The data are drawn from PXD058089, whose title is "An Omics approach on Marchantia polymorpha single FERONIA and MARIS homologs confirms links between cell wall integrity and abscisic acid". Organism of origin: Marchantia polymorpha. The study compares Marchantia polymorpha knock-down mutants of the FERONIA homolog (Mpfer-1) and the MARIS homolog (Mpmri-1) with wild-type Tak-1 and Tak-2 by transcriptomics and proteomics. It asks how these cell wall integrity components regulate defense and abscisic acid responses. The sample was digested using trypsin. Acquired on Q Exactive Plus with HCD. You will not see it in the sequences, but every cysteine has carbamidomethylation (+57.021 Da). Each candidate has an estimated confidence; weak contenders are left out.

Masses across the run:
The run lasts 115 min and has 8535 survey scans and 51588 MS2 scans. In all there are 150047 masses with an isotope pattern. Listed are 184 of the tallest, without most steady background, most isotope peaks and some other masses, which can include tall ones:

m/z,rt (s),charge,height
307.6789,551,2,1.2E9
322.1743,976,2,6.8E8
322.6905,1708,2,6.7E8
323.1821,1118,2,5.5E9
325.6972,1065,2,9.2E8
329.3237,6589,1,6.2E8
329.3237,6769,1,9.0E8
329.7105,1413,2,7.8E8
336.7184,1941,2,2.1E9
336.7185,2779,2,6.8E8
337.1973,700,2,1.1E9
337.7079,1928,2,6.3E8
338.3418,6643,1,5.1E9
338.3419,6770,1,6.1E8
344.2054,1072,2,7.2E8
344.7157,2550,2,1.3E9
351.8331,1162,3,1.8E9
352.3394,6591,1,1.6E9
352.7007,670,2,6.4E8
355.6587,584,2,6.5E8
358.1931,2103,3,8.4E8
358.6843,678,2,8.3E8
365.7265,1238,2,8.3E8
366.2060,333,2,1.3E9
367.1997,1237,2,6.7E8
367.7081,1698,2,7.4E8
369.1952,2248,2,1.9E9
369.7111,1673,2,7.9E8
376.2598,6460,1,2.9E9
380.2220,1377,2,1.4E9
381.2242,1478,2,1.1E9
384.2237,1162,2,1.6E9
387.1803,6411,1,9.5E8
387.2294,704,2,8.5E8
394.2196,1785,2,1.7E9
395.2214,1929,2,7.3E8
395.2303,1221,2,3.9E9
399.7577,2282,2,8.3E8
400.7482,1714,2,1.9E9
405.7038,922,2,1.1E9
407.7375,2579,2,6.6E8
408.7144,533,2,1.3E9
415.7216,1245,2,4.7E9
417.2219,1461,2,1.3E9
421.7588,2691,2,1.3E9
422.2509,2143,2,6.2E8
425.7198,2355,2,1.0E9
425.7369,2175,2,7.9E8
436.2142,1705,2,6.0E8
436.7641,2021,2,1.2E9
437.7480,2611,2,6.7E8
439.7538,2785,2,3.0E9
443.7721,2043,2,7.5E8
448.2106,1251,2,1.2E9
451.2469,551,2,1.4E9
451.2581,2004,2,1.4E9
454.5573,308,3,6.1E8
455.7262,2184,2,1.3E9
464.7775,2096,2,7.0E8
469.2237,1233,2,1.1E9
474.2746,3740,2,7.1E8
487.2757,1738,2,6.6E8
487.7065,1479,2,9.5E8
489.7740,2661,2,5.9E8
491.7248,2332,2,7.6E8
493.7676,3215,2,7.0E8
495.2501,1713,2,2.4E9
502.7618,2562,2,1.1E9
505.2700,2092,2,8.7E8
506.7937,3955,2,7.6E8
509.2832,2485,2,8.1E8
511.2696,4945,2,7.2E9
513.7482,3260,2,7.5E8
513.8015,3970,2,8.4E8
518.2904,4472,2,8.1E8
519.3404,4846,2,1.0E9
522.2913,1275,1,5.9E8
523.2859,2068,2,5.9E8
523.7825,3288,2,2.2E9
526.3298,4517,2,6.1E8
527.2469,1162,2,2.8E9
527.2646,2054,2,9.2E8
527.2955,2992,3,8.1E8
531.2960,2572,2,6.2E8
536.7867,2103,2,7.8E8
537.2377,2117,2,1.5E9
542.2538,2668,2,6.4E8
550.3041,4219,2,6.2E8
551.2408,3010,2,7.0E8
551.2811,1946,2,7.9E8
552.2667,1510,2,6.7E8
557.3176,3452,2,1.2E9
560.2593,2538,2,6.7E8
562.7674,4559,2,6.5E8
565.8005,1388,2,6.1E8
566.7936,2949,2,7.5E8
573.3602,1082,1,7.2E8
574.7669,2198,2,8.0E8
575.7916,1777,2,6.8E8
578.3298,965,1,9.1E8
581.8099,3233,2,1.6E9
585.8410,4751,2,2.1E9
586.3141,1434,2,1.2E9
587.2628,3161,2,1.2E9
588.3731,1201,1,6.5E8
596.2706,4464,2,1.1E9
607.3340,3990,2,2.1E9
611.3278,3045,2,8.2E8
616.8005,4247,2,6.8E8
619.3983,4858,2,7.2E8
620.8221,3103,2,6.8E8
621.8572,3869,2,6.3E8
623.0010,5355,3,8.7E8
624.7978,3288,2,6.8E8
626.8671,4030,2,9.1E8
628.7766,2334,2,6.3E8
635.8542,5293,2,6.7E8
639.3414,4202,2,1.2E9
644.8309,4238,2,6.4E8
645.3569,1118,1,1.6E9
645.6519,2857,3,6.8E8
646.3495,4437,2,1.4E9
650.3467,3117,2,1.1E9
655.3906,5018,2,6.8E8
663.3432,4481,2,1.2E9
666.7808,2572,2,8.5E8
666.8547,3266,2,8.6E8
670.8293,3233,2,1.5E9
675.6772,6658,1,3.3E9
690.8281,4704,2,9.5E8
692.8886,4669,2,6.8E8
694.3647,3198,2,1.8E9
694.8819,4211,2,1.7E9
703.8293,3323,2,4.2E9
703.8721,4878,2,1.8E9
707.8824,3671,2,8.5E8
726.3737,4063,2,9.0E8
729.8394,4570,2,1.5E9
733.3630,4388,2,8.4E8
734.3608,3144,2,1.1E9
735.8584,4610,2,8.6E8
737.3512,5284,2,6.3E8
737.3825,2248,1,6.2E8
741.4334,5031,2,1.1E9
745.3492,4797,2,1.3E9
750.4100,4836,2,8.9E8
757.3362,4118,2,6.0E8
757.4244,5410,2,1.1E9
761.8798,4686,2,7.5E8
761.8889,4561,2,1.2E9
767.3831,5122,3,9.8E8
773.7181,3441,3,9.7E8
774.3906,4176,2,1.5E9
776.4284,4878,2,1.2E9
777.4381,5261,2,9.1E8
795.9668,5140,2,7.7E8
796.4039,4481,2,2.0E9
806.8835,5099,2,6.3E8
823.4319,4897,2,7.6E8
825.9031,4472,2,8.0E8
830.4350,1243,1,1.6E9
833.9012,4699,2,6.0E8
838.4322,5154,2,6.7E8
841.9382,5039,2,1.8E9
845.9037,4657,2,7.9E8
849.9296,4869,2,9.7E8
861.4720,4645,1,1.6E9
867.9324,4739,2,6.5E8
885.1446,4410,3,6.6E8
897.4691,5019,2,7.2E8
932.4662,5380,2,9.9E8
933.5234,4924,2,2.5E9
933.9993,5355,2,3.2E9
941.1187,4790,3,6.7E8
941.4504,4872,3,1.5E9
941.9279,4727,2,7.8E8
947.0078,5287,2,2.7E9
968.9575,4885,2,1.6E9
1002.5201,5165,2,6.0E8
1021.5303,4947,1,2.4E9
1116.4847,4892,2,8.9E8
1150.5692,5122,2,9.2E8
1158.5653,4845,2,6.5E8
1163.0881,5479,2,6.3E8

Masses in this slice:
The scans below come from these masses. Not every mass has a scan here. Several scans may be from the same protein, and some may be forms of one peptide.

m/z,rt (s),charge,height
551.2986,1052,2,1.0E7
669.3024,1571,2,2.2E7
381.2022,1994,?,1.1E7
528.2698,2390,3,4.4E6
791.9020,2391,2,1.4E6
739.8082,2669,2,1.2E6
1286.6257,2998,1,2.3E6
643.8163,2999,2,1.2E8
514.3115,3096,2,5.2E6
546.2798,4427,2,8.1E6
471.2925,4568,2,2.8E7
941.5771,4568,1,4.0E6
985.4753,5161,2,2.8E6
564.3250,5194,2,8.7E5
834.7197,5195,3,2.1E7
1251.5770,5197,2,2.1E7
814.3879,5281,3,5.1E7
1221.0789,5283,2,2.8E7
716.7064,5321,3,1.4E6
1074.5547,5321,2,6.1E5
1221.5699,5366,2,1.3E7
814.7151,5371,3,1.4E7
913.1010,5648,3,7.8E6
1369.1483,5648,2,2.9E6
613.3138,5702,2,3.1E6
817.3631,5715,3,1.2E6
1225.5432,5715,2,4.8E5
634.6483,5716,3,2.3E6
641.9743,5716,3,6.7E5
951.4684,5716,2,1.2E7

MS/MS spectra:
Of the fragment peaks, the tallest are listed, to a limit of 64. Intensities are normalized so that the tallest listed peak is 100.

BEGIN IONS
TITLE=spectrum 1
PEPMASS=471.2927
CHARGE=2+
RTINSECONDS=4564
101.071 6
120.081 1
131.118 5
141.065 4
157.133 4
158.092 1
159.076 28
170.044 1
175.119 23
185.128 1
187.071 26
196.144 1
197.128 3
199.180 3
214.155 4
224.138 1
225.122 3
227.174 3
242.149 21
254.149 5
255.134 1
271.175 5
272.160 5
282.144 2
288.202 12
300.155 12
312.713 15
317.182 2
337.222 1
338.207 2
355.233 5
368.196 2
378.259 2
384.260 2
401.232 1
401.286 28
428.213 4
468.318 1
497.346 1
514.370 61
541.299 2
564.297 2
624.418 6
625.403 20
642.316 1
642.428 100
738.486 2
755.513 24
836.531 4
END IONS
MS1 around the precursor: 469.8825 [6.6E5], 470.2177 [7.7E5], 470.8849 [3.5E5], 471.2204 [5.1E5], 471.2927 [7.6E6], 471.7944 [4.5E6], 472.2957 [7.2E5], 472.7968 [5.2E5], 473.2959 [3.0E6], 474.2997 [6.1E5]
Candidate peptides:
#1 DAIQIIIR | 99%
Source protein: phosphoglucomutase (alpha-D-glucose-1,6-bisphosphate-dependent) (AXG93_2956s1270, A0A176WDE1)
What each peak is: 101.07 is immonium Q; 157.13 is internal AI-CO; 158.09 is y1-NH3; 159.08 is a2; 175.12 is y1; 185.13 is internal AI; 187.07 is b2; 199.18 is internal II-CO; 214.16 is internal IQ-CO; 227.17 is internal II; 242.15 is internal IQ; 271.18 is y2-NH3; 272.16 is a3; 282.14 is b3-H2O; 288.20 is y2; 300.16 is b3; 355.23 is internal IQI; 378.26 is y6(2+); 384.26 is y3-NH3; 401.29 is y3; 428.21 is b4; 468.32 is internal IQII; 497.35 is y4-NH3; 514.37 is y4; 541.30 is b5; 625.40 is y5-NH3; 642.43 is y5; 738.49 is y6-NH3; 755.51 is y6

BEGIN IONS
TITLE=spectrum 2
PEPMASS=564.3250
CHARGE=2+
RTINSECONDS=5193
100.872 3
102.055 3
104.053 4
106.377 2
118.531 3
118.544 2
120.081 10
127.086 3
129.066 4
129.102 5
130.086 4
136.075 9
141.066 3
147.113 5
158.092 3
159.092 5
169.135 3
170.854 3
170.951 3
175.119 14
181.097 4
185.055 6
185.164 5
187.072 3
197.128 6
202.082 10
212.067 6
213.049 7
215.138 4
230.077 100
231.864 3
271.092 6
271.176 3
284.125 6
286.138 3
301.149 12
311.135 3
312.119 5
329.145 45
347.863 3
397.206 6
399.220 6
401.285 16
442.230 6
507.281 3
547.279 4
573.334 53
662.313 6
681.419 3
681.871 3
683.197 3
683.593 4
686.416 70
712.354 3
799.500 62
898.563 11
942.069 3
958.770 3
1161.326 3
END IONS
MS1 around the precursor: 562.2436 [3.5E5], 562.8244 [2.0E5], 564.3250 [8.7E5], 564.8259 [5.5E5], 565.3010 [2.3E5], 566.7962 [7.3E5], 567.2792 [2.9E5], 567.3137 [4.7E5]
Candidate peptides:
#1 DNVLLGDLIR | 99%
Source protein: ADP-ribosylhydrolase ARH3 (Mp_3g13360, A0AAF6B0D9)
What each peak is: 158.09 is y1-NH3; 175.12 is y1; 202.08 is a2; 212.07 is b2-H2O; 213.05 is b2-NH3; 230.08 is b2; 271.18 is y2-NH3; 286.14 is internal LGD; 301.15 is a3; 311.14 is b3-H2O; 312.12 is b3-NH3; 329.15 is b3; 399.22 is internal LLGD; 401.29 is y3; 442.23 is b4; 573.33 is y5; 686.42 is y6; 799.50 is y7; 898.56 is y8

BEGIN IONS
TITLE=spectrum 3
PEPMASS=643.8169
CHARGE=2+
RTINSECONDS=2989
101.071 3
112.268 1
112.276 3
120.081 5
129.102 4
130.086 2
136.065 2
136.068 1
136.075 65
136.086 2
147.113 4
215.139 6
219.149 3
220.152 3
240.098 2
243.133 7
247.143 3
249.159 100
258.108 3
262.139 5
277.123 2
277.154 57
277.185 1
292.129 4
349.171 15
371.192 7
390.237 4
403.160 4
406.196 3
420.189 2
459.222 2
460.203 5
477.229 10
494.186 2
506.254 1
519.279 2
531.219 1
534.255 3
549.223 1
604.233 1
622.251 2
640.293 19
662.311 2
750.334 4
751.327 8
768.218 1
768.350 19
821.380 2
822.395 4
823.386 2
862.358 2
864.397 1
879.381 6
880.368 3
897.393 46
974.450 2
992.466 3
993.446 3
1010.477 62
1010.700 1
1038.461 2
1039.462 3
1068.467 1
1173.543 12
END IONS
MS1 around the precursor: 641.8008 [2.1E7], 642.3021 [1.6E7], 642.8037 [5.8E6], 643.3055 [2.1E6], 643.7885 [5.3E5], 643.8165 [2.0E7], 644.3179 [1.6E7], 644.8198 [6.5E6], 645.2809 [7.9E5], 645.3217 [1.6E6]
Candidate peptides:
#1 LYIEQYQSDK | 99%
Source protein: phosphoglucomutase (alpha-D-glucose-1,6-bisphosphate-dependent) (AXG93_2956s1270, A0A176WDE1)
What each peak is: 101.07 is immonium Q; 129.10 is y1-H2O; 130.09 is y1-NH3; 136.08 is immonium Y; 147.11 is y1; 215.14 is internal IE-CO; 240.10 is internal EQ-H2O; 243.13 is internal IE; 249.16 is a2; 258.11 is internal EQ; 262.14 is y2; 277.15 is b2; 292.13 is internal QY; 349.17 is y3; 371.19 is internal IEQ; 390.24 is b3; 406.20 is internal YIE; 420.19 is internal QYQ; 459.22 is y4-H2O; 460.20 is y4-NH3; 477.23 is y4; 494.19 is internal YQSD; 519.28 is b4; 534.26 is internal YIEQ; 640.29 is y5; 750.33 is y6-H2O; 751.33 is y6-NH3; 768.35 is y6; 879.38 is y7-H2O; 880.37 is y7-NH3; 897.39 is y7; 992.47 is y8-H2O; 993.45 is y8-NH3; 1010.48 is y8; 1173.54 is y9

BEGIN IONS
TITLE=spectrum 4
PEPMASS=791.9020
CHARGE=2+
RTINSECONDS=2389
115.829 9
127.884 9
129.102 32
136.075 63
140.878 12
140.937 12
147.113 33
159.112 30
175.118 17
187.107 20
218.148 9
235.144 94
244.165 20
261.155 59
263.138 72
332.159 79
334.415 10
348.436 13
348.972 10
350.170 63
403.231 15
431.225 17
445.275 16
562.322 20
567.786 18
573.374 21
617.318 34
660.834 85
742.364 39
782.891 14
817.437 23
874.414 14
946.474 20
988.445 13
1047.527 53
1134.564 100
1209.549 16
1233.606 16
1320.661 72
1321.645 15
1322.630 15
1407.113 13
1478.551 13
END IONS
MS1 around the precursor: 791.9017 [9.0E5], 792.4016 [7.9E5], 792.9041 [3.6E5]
Candidate peptides:
#1 VYSVSTEEDKAINK | 99%
Source protein: DUF538 family protein (AXG93_4794s1280, A0A176VI96)
What each peak is: 129.10 is y1-H2O; 136.08 is immonium Y; 147.11 is y1; 159.11 is internal SV-CO; 187.11 is internal SV; 235.14 is a2; 261.16 is y2; 263.14 is b2; 332.16 is b3-H2O; 350.17 is b3; 431.23 is b4-H2O; 445.28 is y4; 567.79 is y10(2+); 573.37 is y5; 617.32 is y11(2+); 660.83 is y12(2+); 742.36 is y13(2+); 782.89 is precursor-H2O(2+); 817.44 is y7; 946.47 is y8; 1047.53 is y9; 1134.56 is y10; 1209.55 is b11; 1320.66 is y12; 1322.63 is b12

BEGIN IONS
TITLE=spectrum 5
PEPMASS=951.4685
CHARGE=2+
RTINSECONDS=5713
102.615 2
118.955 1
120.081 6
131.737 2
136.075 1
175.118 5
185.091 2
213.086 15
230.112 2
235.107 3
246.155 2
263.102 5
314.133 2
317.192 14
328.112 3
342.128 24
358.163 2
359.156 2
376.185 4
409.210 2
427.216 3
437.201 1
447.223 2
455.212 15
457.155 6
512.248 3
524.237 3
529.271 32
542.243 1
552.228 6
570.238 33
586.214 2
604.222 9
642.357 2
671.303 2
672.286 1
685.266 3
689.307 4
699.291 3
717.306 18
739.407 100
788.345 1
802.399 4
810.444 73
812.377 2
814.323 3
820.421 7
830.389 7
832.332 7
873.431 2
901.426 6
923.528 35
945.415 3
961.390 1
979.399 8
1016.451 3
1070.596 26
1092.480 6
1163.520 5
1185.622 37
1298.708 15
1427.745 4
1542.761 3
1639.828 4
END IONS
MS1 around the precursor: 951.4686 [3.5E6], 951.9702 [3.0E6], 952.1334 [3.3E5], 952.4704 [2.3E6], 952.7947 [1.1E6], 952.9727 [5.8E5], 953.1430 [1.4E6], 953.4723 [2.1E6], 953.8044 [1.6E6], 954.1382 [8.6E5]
Candidate peptides:
#1 FDPDELDFLAPIPDAAR | 99%
Source protein: Uncharacterized protein (MARPO_0008s0082, A0A2R6XMG2)
What each peak is: 120.08 is immonium F; 175.12 is y1; 185.09 is internal DP-CO; 213.09 is internal DP; 235.11 is a2; 246.16 is y2; 263.10 is b2; 317.19 is y3; 328.11 is internal DPD; 342.13 is internal PDE; 376.19 is internal LDF; 447.22 is internal DFLA; 455.21 is internal PDEL; 457.16 is internal DPDE; 512.25 is y5-NH3; 529.27 is y5; 570.24 is internal PDELD; 586.21 is b5-H2O; 604.22 is b5; 642.36 is y6; 689.31 is a6; 699.29 is b6-H2O; 717.31 is b6; 739.41 is y7; 810.44 is y8; 814.32 is b7-H2O; 820.42 is y15(2+); 832.33 is b7; 923.53 is y9; 961.39 is b8-H2O; 979.40 is b8; 1070.60 is y10; 1092.48 is b9; 1163.52 is b10; 1185.62 is y11; 1298.71 is y12; 1427.75 is y13; 1542.76 is y14; 1639.83 is y15

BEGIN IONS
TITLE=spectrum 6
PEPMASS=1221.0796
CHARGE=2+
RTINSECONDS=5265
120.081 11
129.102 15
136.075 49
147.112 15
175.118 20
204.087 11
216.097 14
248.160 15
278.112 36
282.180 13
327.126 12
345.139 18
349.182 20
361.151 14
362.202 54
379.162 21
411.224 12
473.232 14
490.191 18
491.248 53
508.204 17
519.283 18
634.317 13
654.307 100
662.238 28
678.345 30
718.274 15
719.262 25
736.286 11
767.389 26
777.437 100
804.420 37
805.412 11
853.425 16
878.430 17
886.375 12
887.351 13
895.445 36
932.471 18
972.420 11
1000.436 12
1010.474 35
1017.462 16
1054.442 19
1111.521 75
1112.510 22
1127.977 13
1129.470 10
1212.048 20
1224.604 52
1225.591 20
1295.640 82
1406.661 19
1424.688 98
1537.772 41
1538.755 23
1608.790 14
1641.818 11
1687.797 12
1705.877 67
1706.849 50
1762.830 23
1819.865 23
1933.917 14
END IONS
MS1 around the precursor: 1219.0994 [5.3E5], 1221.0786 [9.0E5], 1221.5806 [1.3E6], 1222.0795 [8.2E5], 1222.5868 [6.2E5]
Candidate peptides:
#1 YNTENGGPALEALTDQIYENTK | 99%
Source protein: phosphoglucomutase (alpha-D-glucose-1,6-bisphosphate-dependent) (AXG93_2956s1270, A0A176WDE1)
What each peak is: 129.10 is y1-H2O; 136.08 is immonium Y; 147.11 is y1; 216.10 is internal NT; 248.16 is y2; 278.11 is b2; 282.18 is internal PAL; 327.13 is internal NTE-H2O; 345.14 is internal NTE; 361.15 is b3-H2O; 362.20 is y3; 379.16 is b3; 411.22 is internal PALE; 473.23 is y4-H2O; 490.19 is b4-H2O; 491.25 is y4; 508.20 is b4; 654.31 is y5; 662.24 is b6-NH3; 718.27 is b7-H2O; 719.26 is b7-NH3; 736.29 is b7; 767.39 is y6; 853.43 is y15(2+); 878.43 is y7-NH3; 886.38 is b9-H2O; 887.35 is b9-NH3; 895.45 is y7; 1000.44 is b10-NH3; 1010.47 is y8; 1017.46 is b10; 1111.52 is y9; 1129.47 is b11-NH3; 1212.05 is precursor-H2O(2+); 1224.60 is y10; 1295.64 is y11; 1406.66 is y12-H2O; 1424.69 is y12; 1537.77 is y13; 1608.79 is y14; 1705.88 is y15; 1933.92 is y18

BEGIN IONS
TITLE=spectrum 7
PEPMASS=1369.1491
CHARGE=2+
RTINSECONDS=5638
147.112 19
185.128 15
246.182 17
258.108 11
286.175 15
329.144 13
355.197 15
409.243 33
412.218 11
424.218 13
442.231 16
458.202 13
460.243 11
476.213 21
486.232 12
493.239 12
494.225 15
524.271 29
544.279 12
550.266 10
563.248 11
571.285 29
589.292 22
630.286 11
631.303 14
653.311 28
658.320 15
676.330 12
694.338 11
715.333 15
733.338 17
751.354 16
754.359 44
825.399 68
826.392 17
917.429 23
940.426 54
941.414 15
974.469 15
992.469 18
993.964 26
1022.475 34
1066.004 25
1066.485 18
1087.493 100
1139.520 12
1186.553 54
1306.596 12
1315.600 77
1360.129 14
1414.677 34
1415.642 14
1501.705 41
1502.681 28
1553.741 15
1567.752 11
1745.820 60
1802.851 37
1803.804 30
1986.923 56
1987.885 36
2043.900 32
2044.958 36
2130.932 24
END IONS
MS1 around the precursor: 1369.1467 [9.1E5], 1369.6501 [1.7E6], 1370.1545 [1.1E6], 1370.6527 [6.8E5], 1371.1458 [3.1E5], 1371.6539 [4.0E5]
Candidate peptides:
#1 IATSSFSGPSGPFSVEVFDATEDYVK | 99%
Source protein: phosphoglucomutase (alpha-D-glucose-1,6-bisphosphate-dependent) (AXG93_2956s1270, A0A176WDE1)
What each peak is: 147.11 is y1; 185.13 is b2; 246.18 is y2; 286.18 is b3; 329.14 is internal SGPS; 355.20 is b4-H2O; 409.24 is y3; 442.23 is b5-H2O; 460.24 is b5; 486.23 is internal PSGPF; 524.27 is y4; 589.29 is b6-H2O; 653.31 is y5; 676.33 is b7-H2O; 694.34 is b7; 733.34 is b8-H2O; 751.35 is b8; 754.36 is y6; 825.40 is y7; 917.43 is b10-H2O; 940.43 is y8; 974.47 is b11-H2O; 992.47 is b11; 993.96 is y18(2+); 1022.48 is y19(2+); 1066.00 is y20(2+); 1087.49 is y9; 1139.52 is y21(2+); 1186.55 is y10; 1315.60 is y11; 1360.13 is precursor-H2O(2+); 1414.68 is y12; 1501.71 is y13; 1745.82 is y15; 1802.85 is y16; 1986.92 is y18

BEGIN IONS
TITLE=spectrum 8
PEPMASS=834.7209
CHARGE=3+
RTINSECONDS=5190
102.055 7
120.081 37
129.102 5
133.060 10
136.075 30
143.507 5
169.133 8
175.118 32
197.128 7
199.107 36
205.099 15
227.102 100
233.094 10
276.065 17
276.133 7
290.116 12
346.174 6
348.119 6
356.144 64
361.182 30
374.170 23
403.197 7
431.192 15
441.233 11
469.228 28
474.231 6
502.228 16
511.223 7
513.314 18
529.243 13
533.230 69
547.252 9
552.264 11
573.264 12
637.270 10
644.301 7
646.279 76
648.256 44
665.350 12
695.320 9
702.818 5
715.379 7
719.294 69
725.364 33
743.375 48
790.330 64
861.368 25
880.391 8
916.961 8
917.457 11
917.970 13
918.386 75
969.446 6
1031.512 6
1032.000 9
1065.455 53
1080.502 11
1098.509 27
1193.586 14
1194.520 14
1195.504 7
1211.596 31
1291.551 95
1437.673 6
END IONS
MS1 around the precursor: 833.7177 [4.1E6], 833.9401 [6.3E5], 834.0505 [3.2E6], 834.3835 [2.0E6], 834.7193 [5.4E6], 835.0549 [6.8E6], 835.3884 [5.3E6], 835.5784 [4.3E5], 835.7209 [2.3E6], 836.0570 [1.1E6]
Candidate peptides:
#1 TMGLGSPVPEEIPEFGAAADGDADR | 99%
Source protein: phosphoglucomutase (alpha-D-glucose-1,6-bisphosphate-dependent) (AXG93_2956s1270, A0A176WDE1)
What each peak is: 102.06 is immonium E; 120.08 is immonium F; 169.13 is internal PV-CO; 175.12 is y1; 197.13 is internal PV; 199.11 is internal PE-CO; 205.10 is a2; 227.10 is internal PE; 233.09 is b2; 276.13 is internal FGA; 290.12 is b3; 356.14 is internal PEE; 361.18 is y3; 374.17 is internal PEF; 403.20 is b4; 431.19 is y9(2+); 469.23 is internal PEEI; 502.23 is internal PEFGA; 529.24 is b6-H2O; 533.23 is y5; 547.25 is b6; 552.26 is internal PVPEE; 573.26 is internal PEFGAA; 637.27 is y13-H2O(2+); 644.30 is b7; 646.28 is y13(2+); 648.26 is y6; 665.35 is internal PVPEEI; 695.32 is internal PEEIPE; 702.82 is y14(2+); 715.38 is a8; 719.29 is y7; 725.36 is b8-H2O; 743.38 is b8; 790.33 is y8; 861.37 is y9; 880.39 is y17(2+); 918.39 is y10; 969.45 is y19-H2O(2+); 1065.46 is y11; 1080.50 is b11-H2O; 1098.51 is b11; 1193.59 is b12-H2O; 1211.60 is b12; 1291.55 is y13

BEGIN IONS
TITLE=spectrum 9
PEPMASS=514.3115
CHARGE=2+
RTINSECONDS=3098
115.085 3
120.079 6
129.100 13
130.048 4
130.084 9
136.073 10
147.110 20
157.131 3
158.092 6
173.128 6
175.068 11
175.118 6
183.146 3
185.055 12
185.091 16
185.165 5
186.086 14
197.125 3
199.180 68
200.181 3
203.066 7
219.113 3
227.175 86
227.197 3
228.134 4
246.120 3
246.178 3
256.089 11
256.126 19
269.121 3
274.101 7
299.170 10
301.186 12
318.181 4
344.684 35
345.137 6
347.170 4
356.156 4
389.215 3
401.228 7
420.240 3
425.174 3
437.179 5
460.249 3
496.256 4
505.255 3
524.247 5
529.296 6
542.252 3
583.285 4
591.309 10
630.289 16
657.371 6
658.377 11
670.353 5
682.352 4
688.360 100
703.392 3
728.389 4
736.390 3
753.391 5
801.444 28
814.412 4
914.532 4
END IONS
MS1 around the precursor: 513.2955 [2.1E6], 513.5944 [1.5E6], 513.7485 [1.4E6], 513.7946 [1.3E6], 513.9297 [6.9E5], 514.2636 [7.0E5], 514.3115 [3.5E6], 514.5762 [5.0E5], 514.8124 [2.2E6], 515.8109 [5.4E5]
Candidate peptides:
#1 ILLPGNSSVK | 99%
Source protein: Uncharacterized protein (MARPO_0008s0082, A0A2R6XMG2)
What each peak is: 130.08 is y1-NH3; 147.11 is y1; 199.18 is a2; 227.18 is b2; 246.18 is y2; 344.68 is y7(2+); 356.16 is internal PGNS; 401.23 is y8(2+); 420.24 is y4; 542.25 is internal PGNSSV; 591.31 is y6; 670.35 is y7-H2O; 688.36 is y7; 801.44 is y8; 914.53 is y9

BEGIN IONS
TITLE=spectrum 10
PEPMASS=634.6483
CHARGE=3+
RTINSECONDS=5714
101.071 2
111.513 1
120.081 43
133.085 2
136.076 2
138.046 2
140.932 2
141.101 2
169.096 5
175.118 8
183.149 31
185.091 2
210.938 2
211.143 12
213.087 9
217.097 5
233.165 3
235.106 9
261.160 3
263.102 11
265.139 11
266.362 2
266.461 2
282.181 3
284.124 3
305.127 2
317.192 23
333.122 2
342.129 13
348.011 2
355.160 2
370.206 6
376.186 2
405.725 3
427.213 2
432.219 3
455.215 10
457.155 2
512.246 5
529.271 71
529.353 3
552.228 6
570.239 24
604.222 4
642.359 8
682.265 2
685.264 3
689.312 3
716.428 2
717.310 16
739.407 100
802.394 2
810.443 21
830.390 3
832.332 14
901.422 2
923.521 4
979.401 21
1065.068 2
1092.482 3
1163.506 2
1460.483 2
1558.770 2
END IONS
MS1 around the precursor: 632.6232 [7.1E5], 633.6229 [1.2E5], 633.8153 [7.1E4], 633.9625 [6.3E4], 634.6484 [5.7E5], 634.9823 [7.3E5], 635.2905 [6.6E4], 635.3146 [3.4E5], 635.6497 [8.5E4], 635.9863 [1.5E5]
The same neutral mass as scan 5, at another charge and at about the same time. The peaks in common include that scan's b9, y1, y3, y5, y6, y7, y8 and y9.
Candidate peptides:
#1 FDPDELDFLAPIPDAAR | 99%
Source protein: Uncharacterized protein (MARPO_0008s0082, A0A2R6XMG2)
What each peak is: 120.08 is immonium F; 141.10 is internal AP-CO; 169.10 is internal AP; 175.12 is y1; 183.15 is internal PI-CO; 185.09 is internal DP-CO; 211.14 is internal PI; 213.09 is internal DP; 233.17 is internal FL-CO; 235.11 is a2; 261.16 is internal FL; 263.10 is b2; 265.14 is y5(2+); 282.18 is internal LAP; 284.12 is internal PDA; 317.19 is y3; 342.13 is internal PDE; 355.16 is internal PDAA; 370.21 is y7(2+); 376.19 is internal LDF; 405.73 is y8(2+); 432.22 is y4; 455.22 is internal PDEL; 457.16 is internal DPDE; 512.25 is y5-NH3; 529.27 is y5; 570.24 is internal PDELD; 604.22 is b5; 642.36 is y6; 689.31 is a6; 717.31 is b6; 739.41 is y7; 810.44 is y8; 832.33 is b7; 923.52 is y9; 979.40 is b8; 1092.48 is b9

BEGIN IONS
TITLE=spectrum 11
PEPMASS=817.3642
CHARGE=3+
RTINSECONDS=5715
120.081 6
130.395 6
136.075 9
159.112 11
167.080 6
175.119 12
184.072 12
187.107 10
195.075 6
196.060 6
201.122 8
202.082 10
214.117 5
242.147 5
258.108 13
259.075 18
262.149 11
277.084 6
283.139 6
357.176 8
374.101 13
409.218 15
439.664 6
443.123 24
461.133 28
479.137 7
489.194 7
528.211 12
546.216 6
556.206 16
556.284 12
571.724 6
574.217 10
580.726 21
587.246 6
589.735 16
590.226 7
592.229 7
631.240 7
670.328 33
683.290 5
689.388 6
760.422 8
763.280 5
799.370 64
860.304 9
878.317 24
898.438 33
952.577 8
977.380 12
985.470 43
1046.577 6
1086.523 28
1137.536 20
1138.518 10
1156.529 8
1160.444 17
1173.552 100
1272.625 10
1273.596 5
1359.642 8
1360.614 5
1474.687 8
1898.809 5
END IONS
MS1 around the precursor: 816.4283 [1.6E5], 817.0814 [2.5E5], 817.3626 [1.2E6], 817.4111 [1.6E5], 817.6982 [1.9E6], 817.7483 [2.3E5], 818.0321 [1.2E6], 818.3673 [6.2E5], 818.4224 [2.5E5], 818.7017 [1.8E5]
Candidate peptides:
#1 EM[Oxidation]DSLGNDVNSVSTSVENFFSR | 99%
Source protein: DUF538 family protein (AXG93_4794s1280, A0A176VI96)
What each peak is: 120.08 is immonium F; 159.11 is internal SV-CO; 175.12 is y1; 184.07 is internal NS-H2O; 187.11 is internal SV; 201.12 is internal SL; 202.08 is internal NS; 214.12 is internal VN; 259.08 is b2-H2O; 262.15 is y2; 277.08 is b2; 374.10 is b3-H2O; 409.22 is y3; 461.13 is b4-H2O; 479.14 is b4; 556.28 is y4; 574.22 is b5-H2O; 592.23 is b5; 631.24 is b6-H2O; 670.33 is y5; 763.28 is b7; 799.37 is y6; 860.30 is b8-H2O; 878.32 is b8; 898.44 is y7; 977.38 is b9; 985.47 is y8; 1086.52 is y9; 1156.53 is y10-NH3; 1160.44 is b11-H2O; 1173.55 is y10; 1272.63 is y11; 1359.64 is y12

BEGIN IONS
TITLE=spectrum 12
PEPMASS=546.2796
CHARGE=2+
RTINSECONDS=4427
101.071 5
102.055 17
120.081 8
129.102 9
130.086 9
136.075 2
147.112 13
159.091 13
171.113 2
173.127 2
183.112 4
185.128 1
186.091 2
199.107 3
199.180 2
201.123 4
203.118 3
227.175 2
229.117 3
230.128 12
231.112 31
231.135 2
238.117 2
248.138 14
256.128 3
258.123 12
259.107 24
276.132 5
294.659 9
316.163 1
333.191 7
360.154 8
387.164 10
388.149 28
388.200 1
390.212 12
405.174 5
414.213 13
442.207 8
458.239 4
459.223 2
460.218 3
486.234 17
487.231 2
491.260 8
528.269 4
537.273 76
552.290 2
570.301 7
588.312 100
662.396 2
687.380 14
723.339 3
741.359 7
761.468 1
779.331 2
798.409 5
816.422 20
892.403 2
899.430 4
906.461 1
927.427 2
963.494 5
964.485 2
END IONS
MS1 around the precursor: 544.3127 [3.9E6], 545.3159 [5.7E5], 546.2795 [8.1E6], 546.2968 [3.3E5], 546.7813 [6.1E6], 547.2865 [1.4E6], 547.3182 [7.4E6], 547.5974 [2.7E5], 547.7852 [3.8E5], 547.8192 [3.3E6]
Candidate peptides:
#1 QFEVPTGWK | 99%
Source protein: phosphoglucomutase (alpha-D-glucose-1,6-bisphosphate-dependent) (AXG93_2956s1270, A0A176WDE1)
What each peak is: 101.07 is a1; 102.06 is immonium E; 120.08 is immonium F; 129.10 is y1-H2O; 130.09 is y1-NH3; 147.11 is y1; 159.09 is immonium W; 171.11 is internal PT-CO; 199.11 is internal PT; 201.12 is internal EV-CO; 229.12 is internal EV; 238.12 is internal PTG-H2O; 248.14 is a2; 256.13 is internal PTG; 258.12 is b2-H2O; 259.11 is b2-NH3; 276.13 is b2; 294.66 is y5(2+); 316.16 is y2-NH3; 333.19 is y2; 387.16 is b3-H2O; 388.15 is b3-NH3; 390.21 is y3; 405.17 is b3; 442.21 is internal PTGW; 486.23 is b4-H2O; 491.26 is y4; 537.27 is precursor-H2O(2+); 570.30 is y5-H2O; 588.31 is y5; 687.38 is y6; 741.36 is b7-H2O; 798.41 is y7-H2O; 816.42 is y7; 927.43 is b8-H2O; 963.49 is y8

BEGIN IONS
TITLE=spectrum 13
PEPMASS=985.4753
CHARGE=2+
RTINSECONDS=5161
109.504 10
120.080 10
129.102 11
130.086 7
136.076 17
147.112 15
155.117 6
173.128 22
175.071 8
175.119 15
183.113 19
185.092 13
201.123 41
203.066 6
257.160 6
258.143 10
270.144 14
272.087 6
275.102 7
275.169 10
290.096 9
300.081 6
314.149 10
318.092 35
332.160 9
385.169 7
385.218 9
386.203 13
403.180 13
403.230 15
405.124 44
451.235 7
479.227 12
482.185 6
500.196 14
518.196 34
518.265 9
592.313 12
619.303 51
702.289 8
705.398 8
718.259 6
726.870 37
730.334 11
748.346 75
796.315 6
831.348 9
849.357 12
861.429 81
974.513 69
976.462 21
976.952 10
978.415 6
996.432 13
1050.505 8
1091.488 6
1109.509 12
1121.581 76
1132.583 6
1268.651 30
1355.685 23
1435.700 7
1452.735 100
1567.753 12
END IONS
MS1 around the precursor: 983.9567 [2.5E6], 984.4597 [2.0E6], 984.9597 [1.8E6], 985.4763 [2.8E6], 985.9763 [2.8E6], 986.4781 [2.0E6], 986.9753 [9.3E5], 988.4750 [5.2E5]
Candidate peptides:
#1 LSSDDPSFFLLETDQQK | 99%
Source protein: Uncharacterized protein (MARPO_0008s0082, A0A2R6XMG2)
What each peak is: 120.08 is immonium F; 129.10 is y1-H2O; 130.09 is y1-NH3; 147.11 is y1; 173.13 is a2; 175.07 is internal SS; 183.11 is b2-H2O; 185.09 is internal PS; 201.12 is b2; 203.07 is internal SD; 257.16 is y2-H2O; 258.14 is y2-NH3; 270.14 is b3-H2O; 272.09 is internal SSD-H2O; 275.17 is y2; 290.10 is internal SSD; 300.08 is internal SDD-H2O; 314.15 is internal PSF-H2O; 318.09 is internal SDD; 332.16 is internal PSF; 385.17 is b4-H2O; 385.22 is y3-H2O; 386.20 is y3-NH3; 403.18 is b4; 403.23 is y3; 405.12 is internal SSDD; 479.23 is internal PSFF; 500.20 is b5-H2O; 592.31 is internal PSFFL; 619.30 is y5; 702.29 is b7; 705.40 is internal PSFFLL; 726.87 is y12(2+); 730.33 is y6-H2O; 748.35 is y6; 831.35 is b8-H2O; 849.36 is b8; 861.43 is y7; 974.51 is y8; 976.46 is precursor-H2O(2+); 976.95 is precursor-NH3(2+); 978.42 is b9-H2O; 996.43 is b9; 1109.51 is b10; 1121.58 is y9; 1268.65 is y10; 1355.69 is y11; 1435.70 is y12-NH3; 1452.74 is y12; 1567.75 is y13

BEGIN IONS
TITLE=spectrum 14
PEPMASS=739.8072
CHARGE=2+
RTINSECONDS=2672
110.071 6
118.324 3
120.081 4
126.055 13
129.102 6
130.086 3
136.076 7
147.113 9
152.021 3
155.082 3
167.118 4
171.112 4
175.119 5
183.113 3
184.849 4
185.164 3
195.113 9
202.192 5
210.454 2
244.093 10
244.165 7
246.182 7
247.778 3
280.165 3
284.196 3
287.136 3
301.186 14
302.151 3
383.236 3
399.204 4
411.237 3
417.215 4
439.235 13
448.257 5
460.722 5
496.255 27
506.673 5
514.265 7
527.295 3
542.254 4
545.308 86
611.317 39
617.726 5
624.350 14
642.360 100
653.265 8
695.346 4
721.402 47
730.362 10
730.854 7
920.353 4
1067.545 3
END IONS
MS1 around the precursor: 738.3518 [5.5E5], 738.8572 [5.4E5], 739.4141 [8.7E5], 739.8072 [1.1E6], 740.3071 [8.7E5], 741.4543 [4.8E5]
Candidate peptides: not identified

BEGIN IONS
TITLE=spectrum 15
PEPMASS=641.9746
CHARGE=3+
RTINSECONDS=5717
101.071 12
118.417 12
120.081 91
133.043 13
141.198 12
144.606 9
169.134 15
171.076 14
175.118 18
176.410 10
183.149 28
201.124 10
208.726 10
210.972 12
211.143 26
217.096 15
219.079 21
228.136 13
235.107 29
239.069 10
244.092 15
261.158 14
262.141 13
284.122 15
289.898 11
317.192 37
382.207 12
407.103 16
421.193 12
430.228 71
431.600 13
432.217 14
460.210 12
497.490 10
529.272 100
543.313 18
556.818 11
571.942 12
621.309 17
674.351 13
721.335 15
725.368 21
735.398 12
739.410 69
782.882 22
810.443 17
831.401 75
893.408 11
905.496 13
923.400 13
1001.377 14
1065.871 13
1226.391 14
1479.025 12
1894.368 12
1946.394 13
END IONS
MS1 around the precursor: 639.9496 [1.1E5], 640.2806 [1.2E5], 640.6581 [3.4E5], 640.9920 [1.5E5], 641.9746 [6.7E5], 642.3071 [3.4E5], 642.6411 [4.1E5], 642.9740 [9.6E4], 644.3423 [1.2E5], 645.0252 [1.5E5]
Against scan 10, the neutral mass is about 21.98 Da heavier. The peaks in common include that scan's y1, y3, y4, y5, y7 and y8. Moved by the same mass: scan 10's b8 to 1001.38.
Candidate peptides:
#1 FDPDELDFLAPIPDAAR with a sodium ion in place of a proton (+21.982 Da) (unlocalised) | 90%
Source protein: Uncharacterized protein (MARPO_0008s0082, A0A2R6XMG2)
What each peak is: 120.08 is immonium F; 175.12 is y1; 183.15 is internal PI-CO; 211.14 is internal PI; 235.11 is a2; 261.16 is internal FL; 284.12 is internal PDA; 317.19 is y3; 432.22 is y4; 529.27 is y5; 725.37 is y13(2+); 739.41 is y7; 782.88 is y14(2+); 810.44 is y8; 831.40 is y15(2+); 1001.38 is b8

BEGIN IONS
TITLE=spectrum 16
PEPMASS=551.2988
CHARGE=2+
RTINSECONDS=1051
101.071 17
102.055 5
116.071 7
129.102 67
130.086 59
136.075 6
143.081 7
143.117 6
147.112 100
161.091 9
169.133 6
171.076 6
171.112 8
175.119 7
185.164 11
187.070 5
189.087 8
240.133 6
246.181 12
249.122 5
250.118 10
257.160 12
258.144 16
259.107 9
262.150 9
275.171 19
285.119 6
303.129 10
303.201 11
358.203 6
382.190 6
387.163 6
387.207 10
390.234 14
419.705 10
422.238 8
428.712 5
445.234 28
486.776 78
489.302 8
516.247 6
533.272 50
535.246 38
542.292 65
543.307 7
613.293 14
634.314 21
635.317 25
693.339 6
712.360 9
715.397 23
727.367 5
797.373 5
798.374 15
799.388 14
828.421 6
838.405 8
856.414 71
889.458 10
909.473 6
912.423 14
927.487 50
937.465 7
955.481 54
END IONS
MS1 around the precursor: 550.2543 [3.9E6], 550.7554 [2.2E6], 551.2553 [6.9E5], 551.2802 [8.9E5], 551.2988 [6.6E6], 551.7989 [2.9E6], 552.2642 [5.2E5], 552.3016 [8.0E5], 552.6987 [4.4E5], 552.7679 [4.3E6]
Candidate peptides:
#1 ETRPEVSGVK | 99%
Source protein: phosphoglucomutase (alpha-D-glucose-1,6-bisphosphate-dependent) (AXG93_2956s1270, A0A176WDE1)
What each peak is: 102.06 is a1; 129.10 is y1-H2O; 130.09 is y1-NH3; 147.11 is y1; 246.18 is y2; 303.20 is y3; 358.20 is y7(2+); 390.23 is y4; 419.71 is b8-H2O(2+); 428.71 is b8(2+); 486.78 is y9(2+); 489.30 is y5; 542.29 is precursor-H2O(2+); 613.29 is b5; 712.36 is b6; 715.40 is y7; 799.39 is b7; 828.42 is a8; 838.41 is b8-H2O; 856.41 is b8; 927.49 is a9; 937.47 is b9-H2O; 955.48 is b9
Probable co-eluting peptide: STNYVGSESR, charge 2, m/z 550.26; its peaks: 175.12 is y1; 189.09 is b2; 262.15 is y2; 303.13 is b3; 535.25 is y5; 634.31 is y6; 797.37 is y7

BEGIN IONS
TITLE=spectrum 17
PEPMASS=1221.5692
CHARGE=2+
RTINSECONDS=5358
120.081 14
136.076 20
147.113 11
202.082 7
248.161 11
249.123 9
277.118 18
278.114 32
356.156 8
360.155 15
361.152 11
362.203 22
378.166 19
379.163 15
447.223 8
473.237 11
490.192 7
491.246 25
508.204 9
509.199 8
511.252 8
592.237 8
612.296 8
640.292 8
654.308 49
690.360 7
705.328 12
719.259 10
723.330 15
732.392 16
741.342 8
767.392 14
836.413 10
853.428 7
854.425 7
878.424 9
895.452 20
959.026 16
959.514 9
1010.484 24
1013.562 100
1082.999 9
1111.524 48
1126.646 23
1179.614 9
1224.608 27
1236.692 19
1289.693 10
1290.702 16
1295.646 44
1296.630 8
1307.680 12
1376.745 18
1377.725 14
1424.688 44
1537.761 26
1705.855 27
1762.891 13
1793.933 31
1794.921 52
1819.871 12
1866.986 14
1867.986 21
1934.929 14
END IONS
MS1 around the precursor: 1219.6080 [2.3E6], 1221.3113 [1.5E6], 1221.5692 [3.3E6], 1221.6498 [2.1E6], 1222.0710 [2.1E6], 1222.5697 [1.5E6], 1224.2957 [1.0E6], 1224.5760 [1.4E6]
Against scan 6, this peptide measures about 0.98 Da heavier. Shared peaks include that scan's y8, y9, y10, y11, y12, y13, y15 and y15(2+). Moved by the same mass: that scan's y18 to 1934.93.
Candidate peptides:
#1 YNTEN[Deamidated]GGPALEALTDQIYENTK | 95%
Source protein: phosphoglucomutase (alpha-D-glucose-1,6-bisphosphate-dependent) (AXG93_2956s1270, A0A176WDE1)
What each peak is: 136.08 is immonium Y; 147.11 is y1; 248.16 is y2; 278.11 is b2; 361.15 is b3-H2O; 362.20 is y3; 379.16 is b3; 473.24 is y4-H2O; 490.19 is b4-H2O; 491.25 is y4; 508.20 is b4; 654.31 is y5; 719.26 is b7-H2O; 767.39 is y6; 853.43 is y15(2+); 878.42 is y7-NH3; 895.45 is y7; 1010.48 is y8; 1083.00 is y20(2+); 1111.52 is y9; 1224.61 is y10; 1295.65 is y11; 1424.69 is y12; 1537.76 is y13; 1705.86 is y15; 1762.89 is y16; 1934.93 is y18

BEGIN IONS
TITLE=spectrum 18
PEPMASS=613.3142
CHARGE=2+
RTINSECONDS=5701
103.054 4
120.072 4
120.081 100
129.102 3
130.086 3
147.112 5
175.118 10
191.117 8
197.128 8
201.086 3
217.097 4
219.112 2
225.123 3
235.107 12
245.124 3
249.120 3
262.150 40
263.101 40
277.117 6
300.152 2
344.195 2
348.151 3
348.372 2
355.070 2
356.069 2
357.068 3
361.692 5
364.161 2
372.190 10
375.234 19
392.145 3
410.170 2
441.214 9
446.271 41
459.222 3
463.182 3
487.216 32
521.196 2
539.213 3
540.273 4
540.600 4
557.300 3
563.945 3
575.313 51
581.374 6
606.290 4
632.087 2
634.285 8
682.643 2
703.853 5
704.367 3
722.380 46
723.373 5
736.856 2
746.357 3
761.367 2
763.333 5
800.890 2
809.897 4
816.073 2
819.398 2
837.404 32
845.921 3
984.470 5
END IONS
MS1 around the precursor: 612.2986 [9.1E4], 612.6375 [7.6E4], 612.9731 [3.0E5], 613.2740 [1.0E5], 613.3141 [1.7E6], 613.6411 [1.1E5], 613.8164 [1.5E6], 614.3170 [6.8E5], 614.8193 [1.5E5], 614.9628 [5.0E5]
Candidate peptides:
#1 QIFDFEAISR | 99%
Source protein: phosphoglucomutase (alpha-D-glucose-1,6-bisphosphate-dependent) (AXG93_2956s1270, A0A176WDE1)
What each peak is: 120.08 is immonium F; 175.12 is y1; 201.09 is internal EA; 225.12 is b2-NH3; 235.11 is internal FD-CO; 245.12 is y2-NH3; 249.12 is internal FE-CO; 262.15 is y2; 263.10 is internal FD; 277.12 is internal FE; 348.15 is internal FEA; 361.69 is y6(2+); 372.19 is b3-NH3; 375.23 is y3; 392.15 is internal DFE; 410.17 is internal FDF; 446.27 is y4; 463.18 is internal DFEA; 487.22 is b4-NH3; 539.21 is internal FDFE; 540.27 is y9-H2O(2+); 557.30 is y5-H2O; 575.31 is y5; 634.29 is b5-NH3; 704.37 is y6-H2O; 722.38 is y6; 763.33 is b6-NH3; 819.40 is y7-H2O; 837.40 is y7; 984.47 is y8

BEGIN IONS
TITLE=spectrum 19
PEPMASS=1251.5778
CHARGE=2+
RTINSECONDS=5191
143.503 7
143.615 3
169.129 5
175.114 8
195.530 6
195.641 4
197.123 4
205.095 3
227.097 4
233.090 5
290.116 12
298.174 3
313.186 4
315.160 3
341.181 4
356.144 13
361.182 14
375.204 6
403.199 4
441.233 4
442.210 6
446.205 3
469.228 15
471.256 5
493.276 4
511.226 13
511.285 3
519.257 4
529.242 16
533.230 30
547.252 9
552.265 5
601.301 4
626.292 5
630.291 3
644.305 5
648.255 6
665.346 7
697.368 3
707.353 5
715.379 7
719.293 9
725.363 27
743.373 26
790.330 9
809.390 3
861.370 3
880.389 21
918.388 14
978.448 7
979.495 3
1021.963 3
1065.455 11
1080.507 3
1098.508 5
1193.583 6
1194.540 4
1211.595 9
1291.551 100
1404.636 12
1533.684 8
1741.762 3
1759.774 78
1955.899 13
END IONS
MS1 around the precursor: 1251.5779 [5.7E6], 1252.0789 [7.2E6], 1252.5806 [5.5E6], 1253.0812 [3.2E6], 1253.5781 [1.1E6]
Same neutral mass as scan 8, in a different charge state and at about the same time. Recurring here: that scan's y6, y7, y8, y9, y10, y11, y13 and y17(2+).
Candidate peptides:
#1 TMGLGSPVPEEIPEFGAAADGDADR | 99%
Source protein: phosphoglucomutase (alpha-D-glucose-1,6-bisphosphate-dependent) (AXG93_2956s1270, A0A176WDE1)
What each peak is: 205.10 is internal FG; 290.12 is b3; 341.18 is internal GSPV; 356.14 is internal PEE; 361.18 is y3; 375.20 is a4; 403.20 is b4; 442.21 is b5-H2O; 469.23 is internal PEEI; 519.26 is a6; 529.24 is b6-H2O; 533.23 is y5; 547.25 is b6; 552.27 is internal PVPEE; 626.29 is b7-H2O; 644.31 is b7; 648.26 is y6; 665.35 is internal PVPEEI; 715.38 is a8; 719.29 is y7; 725.36 is b8-H2O; 743.37 is b8; 790.33 is y8; 861.37 is y9; 880.39 is y17(2+); 918.39 is y10; 978.45 is y19(2+); 1021.96 is y20(2+); 1065.46 is y11; 1080.51 is b11-H2O; 1098.51 is b11; 1193.58 is b12-H2O; 1211.60 is b12; 1291.55 is y13; 1404.64 is y14; 1533.68 is y15; 1741.76 is y17-H2O; 1759.77 is y17; 1955.90 is y19

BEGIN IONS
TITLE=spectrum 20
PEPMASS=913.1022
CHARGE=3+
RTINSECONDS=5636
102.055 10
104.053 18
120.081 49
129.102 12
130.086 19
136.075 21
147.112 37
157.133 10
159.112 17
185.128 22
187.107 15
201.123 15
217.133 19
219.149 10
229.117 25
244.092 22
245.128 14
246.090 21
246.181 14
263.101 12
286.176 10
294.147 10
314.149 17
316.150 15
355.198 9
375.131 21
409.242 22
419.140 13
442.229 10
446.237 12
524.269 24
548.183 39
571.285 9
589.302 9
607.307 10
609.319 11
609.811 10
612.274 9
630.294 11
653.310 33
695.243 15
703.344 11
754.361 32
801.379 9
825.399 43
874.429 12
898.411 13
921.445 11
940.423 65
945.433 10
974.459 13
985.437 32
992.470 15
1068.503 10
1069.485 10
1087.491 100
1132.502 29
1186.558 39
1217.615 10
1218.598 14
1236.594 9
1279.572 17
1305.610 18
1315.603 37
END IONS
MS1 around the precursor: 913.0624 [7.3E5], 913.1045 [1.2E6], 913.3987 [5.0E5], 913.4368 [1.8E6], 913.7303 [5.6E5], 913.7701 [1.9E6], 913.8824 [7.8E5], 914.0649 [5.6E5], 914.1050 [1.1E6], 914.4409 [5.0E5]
Same neutral mass as scan 7, at another charge and at about the same time. Recurring here: scan 7's y4, y5, y6, y7, y8, y9, y10 and y11.
Candidate peptides:
#1 IATSSFSGPSGPFSVEVFDATEDYVK | 99%
Source protein: phosphoglucomutase (alpha-D-glucose-1,6-bisphosphate-dependent) (AXG93_2956s1270, A0A176WDE1)
What each peak is: 102.06 is immonium E; 120.08 is immonium F; 129.10 is y1-H2O; 130.09 is y1-NH3; 136.08 is immonium Y; 147.11 is y1; 157.13 is a2; 159.11 is internal SV-CO; 185.13 is b2; 187.11 is internal SV; 201.12 is internal VE-CO; 217.13 is internal PF-CO; 229.12 is internal VE; 245.13 is internal PF; 246.18 is y2; 263.10 is internal FD; 286.18 is b3; 316.15 is internal SVE; 355.20 is b4-H2O; 409.24 is y3; 442.23 is b5-H2O; 524.27 is y4; 589.30 is b6-H2O; 607.31 is b6; 653.31 is y5; 754.36 is y6; 825.40 is y7; 940.42 is y8; 945.43 is y17(2+); 974.46 is b11-H2O; 992.47 is b11; 1069.49 is y9-H2O; 1087.49 is y9; 1186.56 is y10; 1236.59 is b13; 1305.61 is b14-H2O; 1315.60 is y11

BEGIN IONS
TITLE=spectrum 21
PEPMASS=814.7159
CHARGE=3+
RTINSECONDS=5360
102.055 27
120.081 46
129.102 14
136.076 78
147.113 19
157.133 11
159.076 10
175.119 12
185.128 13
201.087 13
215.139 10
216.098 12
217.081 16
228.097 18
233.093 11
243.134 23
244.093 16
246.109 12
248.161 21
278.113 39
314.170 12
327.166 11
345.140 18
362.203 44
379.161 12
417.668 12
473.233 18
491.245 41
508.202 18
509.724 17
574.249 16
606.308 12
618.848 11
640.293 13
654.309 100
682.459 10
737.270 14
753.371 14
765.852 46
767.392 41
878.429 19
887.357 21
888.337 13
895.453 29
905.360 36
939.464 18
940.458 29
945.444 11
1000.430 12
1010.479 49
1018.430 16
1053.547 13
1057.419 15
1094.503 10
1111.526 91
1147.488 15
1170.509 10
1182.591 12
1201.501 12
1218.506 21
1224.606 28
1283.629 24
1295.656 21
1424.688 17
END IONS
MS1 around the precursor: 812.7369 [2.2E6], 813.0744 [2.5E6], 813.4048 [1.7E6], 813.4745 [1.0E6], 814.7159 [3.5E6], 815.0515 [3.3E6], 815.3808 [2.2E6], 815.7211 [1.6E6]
The same neutral mass as scan 17, in a different charge state and at about the same time. Shared peaks include scan 17's y5, y6, y7, y8, y9, y10, y11 and y12.
Candidate peptides:
#1 YNTEN[Deamidated]GGPALEALTDQIYENTK | 95%
Source protein: phosphoglucomutase (alpha-D-glucose-1,6-bisphosphate-dependent) (AXG93_2956s1270, A0A176WDE1)
What each peak is: 102.06 is immonium E; 129.10 is y1-H2O; 136.08 is immonium Y; 147.11 is y1; 157.13 is internal AL-CO; 185.13 is internal AL; 201.09 is internal EA; 215.14 is internal LT; 216.10 is internal NT; 217.08 is internal TD; 243.13 is internal LE; 244.09 is internal DQ; 248.16 is y2; 278.11 is b2; 314.17 is internal ALE; 345.14 is internal NTE; 362.20 is y3; 379.16 is b3; 473.23 is y4-H2O; 491.25 is y4; 508.20 is b4; 654.31 is y5; 737.27 is b7; 767.39 is y6; 878.43 is y7-NH3; 887.36 is b9-H2O; 888.34 is b9-NH3; 895.45 is y7; 905.36 is b9; 1000.43 is b10-H2O; 1010.48 is y8; 1094.50 is y9-NH3; 1111.53 is y9; 1147.49 is b11; 1201.50 is b12-NH3; 1224.61 is y10; 1295.66 is y11; 1424.69 is y12

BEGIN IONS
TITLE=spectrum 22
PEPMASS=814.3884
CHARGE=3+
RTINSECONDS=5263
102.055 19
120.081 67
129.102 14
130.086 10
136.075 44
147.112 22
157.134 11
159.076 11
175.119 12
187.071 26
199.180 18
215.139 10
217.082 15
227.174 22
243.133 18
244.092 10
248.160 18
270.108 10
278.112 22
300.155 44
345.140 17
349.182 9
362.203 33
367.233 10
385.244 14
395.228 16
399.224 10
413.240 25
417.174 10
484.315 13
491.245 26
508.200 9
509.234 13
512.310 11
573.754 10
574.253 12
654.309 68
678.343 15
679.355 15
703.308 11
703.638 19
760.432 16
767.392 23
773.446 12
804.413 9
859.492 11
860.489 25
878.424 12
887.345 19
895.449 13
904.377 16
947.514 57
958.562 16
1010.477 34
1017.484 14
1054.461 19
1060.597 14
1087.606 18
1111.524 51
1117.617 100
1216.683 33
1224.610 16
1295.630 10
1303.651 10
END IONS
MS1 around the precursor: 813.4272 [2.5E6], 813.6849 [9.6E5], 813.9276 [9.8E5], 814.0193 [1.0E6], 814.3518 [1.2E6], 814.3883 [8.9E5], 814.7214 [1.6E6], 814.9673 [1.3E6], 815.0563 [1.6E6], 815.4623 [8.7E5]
The same neutral mass as scan 6, in a different charge state and at about the same time. The peaks in common include scan 6's y3, y4, y5, y6, y7, y8, y9 and y10.
Candidate peptides:
#1 YNTENGGPALEALTDQIYENTK | 99%
Source protein: phosphoglucomutase (alpha-D-glucose-1,6-bisphosphate-dependent) (AXG93_2956s1270, A0A176WDE1)
What each peak is: 102.06 is immonium E; 129.10 is y1-H2O; 130.09 is y1-NH3; 136.08 is immonium Y; 147.11 is y1; 248.16 is y2; 278.11 is b2; 345.14 is internal NTE; 362.20 is y3; 491.25 is y4; 508.20 is b4; 654.31 is y5; 767.39 is y6; 878.42 is y7-NH3; 887.35 is b9-NH3; 895.45 is y7; 904.38 is b9; 1010.48 is y8; 1111.52 is y9; 1224.61 is y10
Probable co-eluting peptide: EGLLVGISSGAATAAAIK, charge 2, m/z 814.96; its peaks: 187.07 is b2; 300.16 is b3; 413.24 is b4; 512.31 is b5; 773.45 is y9; 947.51 is y11; 1060.60 is y12; 1117.62 is y13; 1216.68 is y14

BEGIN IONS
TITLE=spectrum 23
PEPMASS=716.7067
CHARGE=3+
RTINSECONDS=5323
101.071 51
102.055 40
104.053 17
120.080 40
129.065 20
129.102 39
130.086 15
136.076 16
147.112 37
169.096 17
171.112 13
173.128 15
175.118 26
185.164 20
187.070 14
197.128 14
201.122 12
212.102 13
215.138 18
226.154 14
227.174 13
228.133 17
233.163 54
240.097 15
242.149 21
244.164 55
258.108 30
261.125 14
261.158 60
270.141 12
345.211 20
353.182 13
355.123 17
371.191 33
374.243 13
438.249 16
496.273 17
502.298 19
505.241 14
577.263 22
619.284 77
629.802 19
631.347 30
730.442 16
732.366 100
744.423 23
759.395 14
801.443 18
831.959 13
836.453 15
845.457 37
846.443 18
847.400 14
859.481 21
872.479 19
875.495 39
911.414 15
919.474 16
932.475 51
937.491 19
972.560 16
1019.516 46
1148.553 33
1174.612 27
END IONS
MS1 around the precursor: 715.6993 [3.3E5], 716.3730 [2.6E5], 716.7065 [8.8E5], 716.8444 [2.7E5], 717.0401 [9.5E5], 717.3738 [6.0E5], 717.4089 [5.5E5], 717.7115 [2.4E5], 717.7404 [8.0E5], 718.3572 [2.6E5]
Candidate peptides:
#1 IFLQELGAQESSLLNCTPK | 99%
Source protein: phosphoglucomutase (alpha-D-glucose-1,6-bisphosphate-dependent) (AXG93_2956s1270, A0A176WDE1)
What each peak is: 101.07 is immonium Q; 102.06 is immonium E; 120.08 is immonium F; 129.07 is internal GA; 129.10 is y1-H2O; 130.09 is y1-NH3; 147.11 is y1; 171.11 is internal LG; 173.13 is internal SL-CO; 201.12 is internal SL; 226.15 is y2-H2O; 227.17 is internal LL; 228.13 is internal LN; 233.16 is a2; 240.10 is internal QE-H2O; 242.15 is internal LQ; 244.16 is y2; 258.11 is internal QE; 261.16 is b2; 345.21 is y3; 353.18 is internal LQE-H2O; 371.19 is internal LQE; 374.24 is b3; 502.30 is b4; 505.24 is y4; 619.28 is y5; 629.80 is y11-H2O(2+); 631.35 is b5; 732.37 is y6; 744.42 is b6; 759.40 is y14(2+); 801.44 is b7; 845.46 is y7; 872.48 is b8; 932.48 is y8; 1019.52 is y9; 1148.55 is y10

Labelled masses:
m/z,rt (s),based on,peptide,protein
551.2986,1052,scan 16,ETRPEVSGVK,"phosphoglucomutase (alpha-D-glucose-1,6-bisphosphate-dependent) (A0A176WDE1)"
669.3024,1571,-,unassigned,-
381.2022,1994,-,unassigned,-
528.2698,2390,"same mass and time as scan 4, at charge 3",VYSVSTEEDKAINK,DUF538 family protein (A0A176VI96)
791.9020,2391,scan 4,VYSVSTEEDKAINK,DUF538 family protein (A0A176VI96)
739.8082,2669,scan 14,unassigned,-
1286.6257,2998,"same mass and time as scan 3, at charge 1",LYIEQYQSDK,"phosphoglucomutase (alpha-D-glucose-1,6-bisphosphate-dependent) (A0A176WDE1)"
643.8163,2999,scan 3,LYIEQYQSDK,"phosphoglucomutase (alpha-D-glucose-1,6-bisphosphate-dependent) (A0A176WDE1)"
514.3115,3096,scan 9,ILLPGNSSVK,Uncharacterized protein (A0A2R6XMG2)
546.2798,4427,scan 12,QFEVPTGWK,"phosphoglucomutase (alpha-D-glucose-1,6-bisphosphate-dependent) (A0A176WDE1)"
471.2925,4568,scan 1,DAIQIIIR,"phosphoglucomutase (alpha-D-glucose-1,6-bisphosphate-dependent) (A0A176WDE1)"
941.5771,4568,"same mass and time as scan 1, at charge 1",DAIQIIIR,"phosphoglucomutase (alpha-D-glucose-1,6-bisphosphate-dependent) (A0A176WDE1)"
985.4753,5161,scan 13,LSSDDPSFFLLETDQQK,Uncharacterized protein (A0A2R6XMG2)
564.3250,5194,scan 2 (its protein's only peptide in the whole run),DNVLLGDLIR,ADP-ribosylhydrolase ARH3 (A0AAF6B0D9) (rests on one peptide)
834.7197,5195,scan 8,TMGLGSPVPEEIPEFGAAADGDADR,"phosphoglucomutase (alpha-D-glucose-1,6-bisphosphate-dependent) (A0A176WDE1)"
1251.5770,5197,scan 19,TMGLGSPVPEEIPEFGAAADGDADR,"phosphoglucomutase (alpha-D-glucose-1,6-bisphosphate-dependent) (A0A176WDE1)"
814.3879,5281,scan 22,YNTENGGPALEALTDQIYENTK,"phosphoglucomutase (alpha-D-glucose-1,6-bisphosphate-dependent) (A0A176WDE1)"
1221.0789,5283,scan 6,YNTENGGPALEALTDQIYENTK,"phosphoglucomutase (alpha-D-glucose-1,6-bisphosphate-dependent) (A0A176WDE1)"
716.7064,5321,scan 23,IFLQELGAQESSLLNCTPK,"phosphoglucomutase (alpha-D-glucose-1,6-bisphosphate-dependent) (A0A176WDE1)"
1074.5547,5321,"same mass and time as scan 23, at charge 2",IFLQELGAQESSLLNCTPK,"phosphoglucomutase (alpha-D-glucose-1,6-bisphosphate-dependent) (A0A176WDE1)"
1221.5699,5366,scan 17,YNTEN[Deamidated]GGPALEALTDQIYENTK,"phosphoglucomutase (alpha-D-glucose-1,6-bisphosphate-dependent) (A0A176WDE1)"
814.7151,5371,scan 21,YNTEN[Deamidated]GGPALEALTDQIYENTK,"phosphoglucomutase (alpha-D-glucose-1,6-bisphosphate-dependent) (A0A176WDE1)"
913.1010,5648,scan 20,IATSSFSGPSGPFSVEVFDATEDYVK,"phosphoglucomutase (alpha-D-glucose-1,6-bisphosphate-dependent) (A0A176WDE1)"
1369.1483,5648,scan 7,IATSSFSGPSGPFSVEVFDATEDYVK,"phosphoglucomutase (alpha-D-glucose-1,6-bisphosphate-dependent) (A0A176WDE1)"
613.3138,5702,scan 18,QIFDFEAISR,"phosphoglucomutase (alpha-D-glucose-1,6-bisphosphate-dependent) (A0A176WDE1)"
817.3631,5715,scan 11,EM[Oxidation]DSLGNDVNSVSTSVENFFSR,DUF538 family protein (A0A176VI96)
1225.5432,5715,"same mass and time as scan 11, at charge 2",EM[Oxidation]DSLGNDVNSVSTSVENFFSR,DUF538 family protein (A0A176VI96)
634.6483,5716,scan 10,FDPDELDFLAPIPDAAR,Uncharacterized protein (A0A2R6XMG2)
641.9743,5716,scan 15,FDPDELDFLAPIPDAAR + a sodium ion in place of a proton (+21.982 Da) (site open),Uncharacterized protein (A0A2R6XMG2)
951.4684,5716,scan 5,FDPDELDFLAPIPDAAR,Uncharacterized protein (A0A2R6XMG2)

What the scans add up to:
- Scans 1, 3, 6, 7, 8, 12, 16, 17, 18, 19, 20, 21, 22 and 23: 9 peptides of phosphoglucomutase (alpha-D-glucose-1,6-bisphosphate-dependent) (AXG93_2956s1270, A0A176WDE1). These scans cover residues 177-184, 245-266, 285-310, 314-323, 348-366, 387-411, 469-477, 587-596 and 643-652 of its 689 residues.
- Scans 4 and 11: 2 peptides of DUF538 family protein (AXG93_4794s1280, A0A176VI96). These scans cover residues 20-41 and 129-142 of its 170 residues.
- Scans 5, 9, 10, 13 and 15: 3 peptides of Uncharacterized protein (MARPO_0008s0082, A0A2R6XMG2). These scans cover residues 17-33, 82-91 and 159-175 of its 280 residues.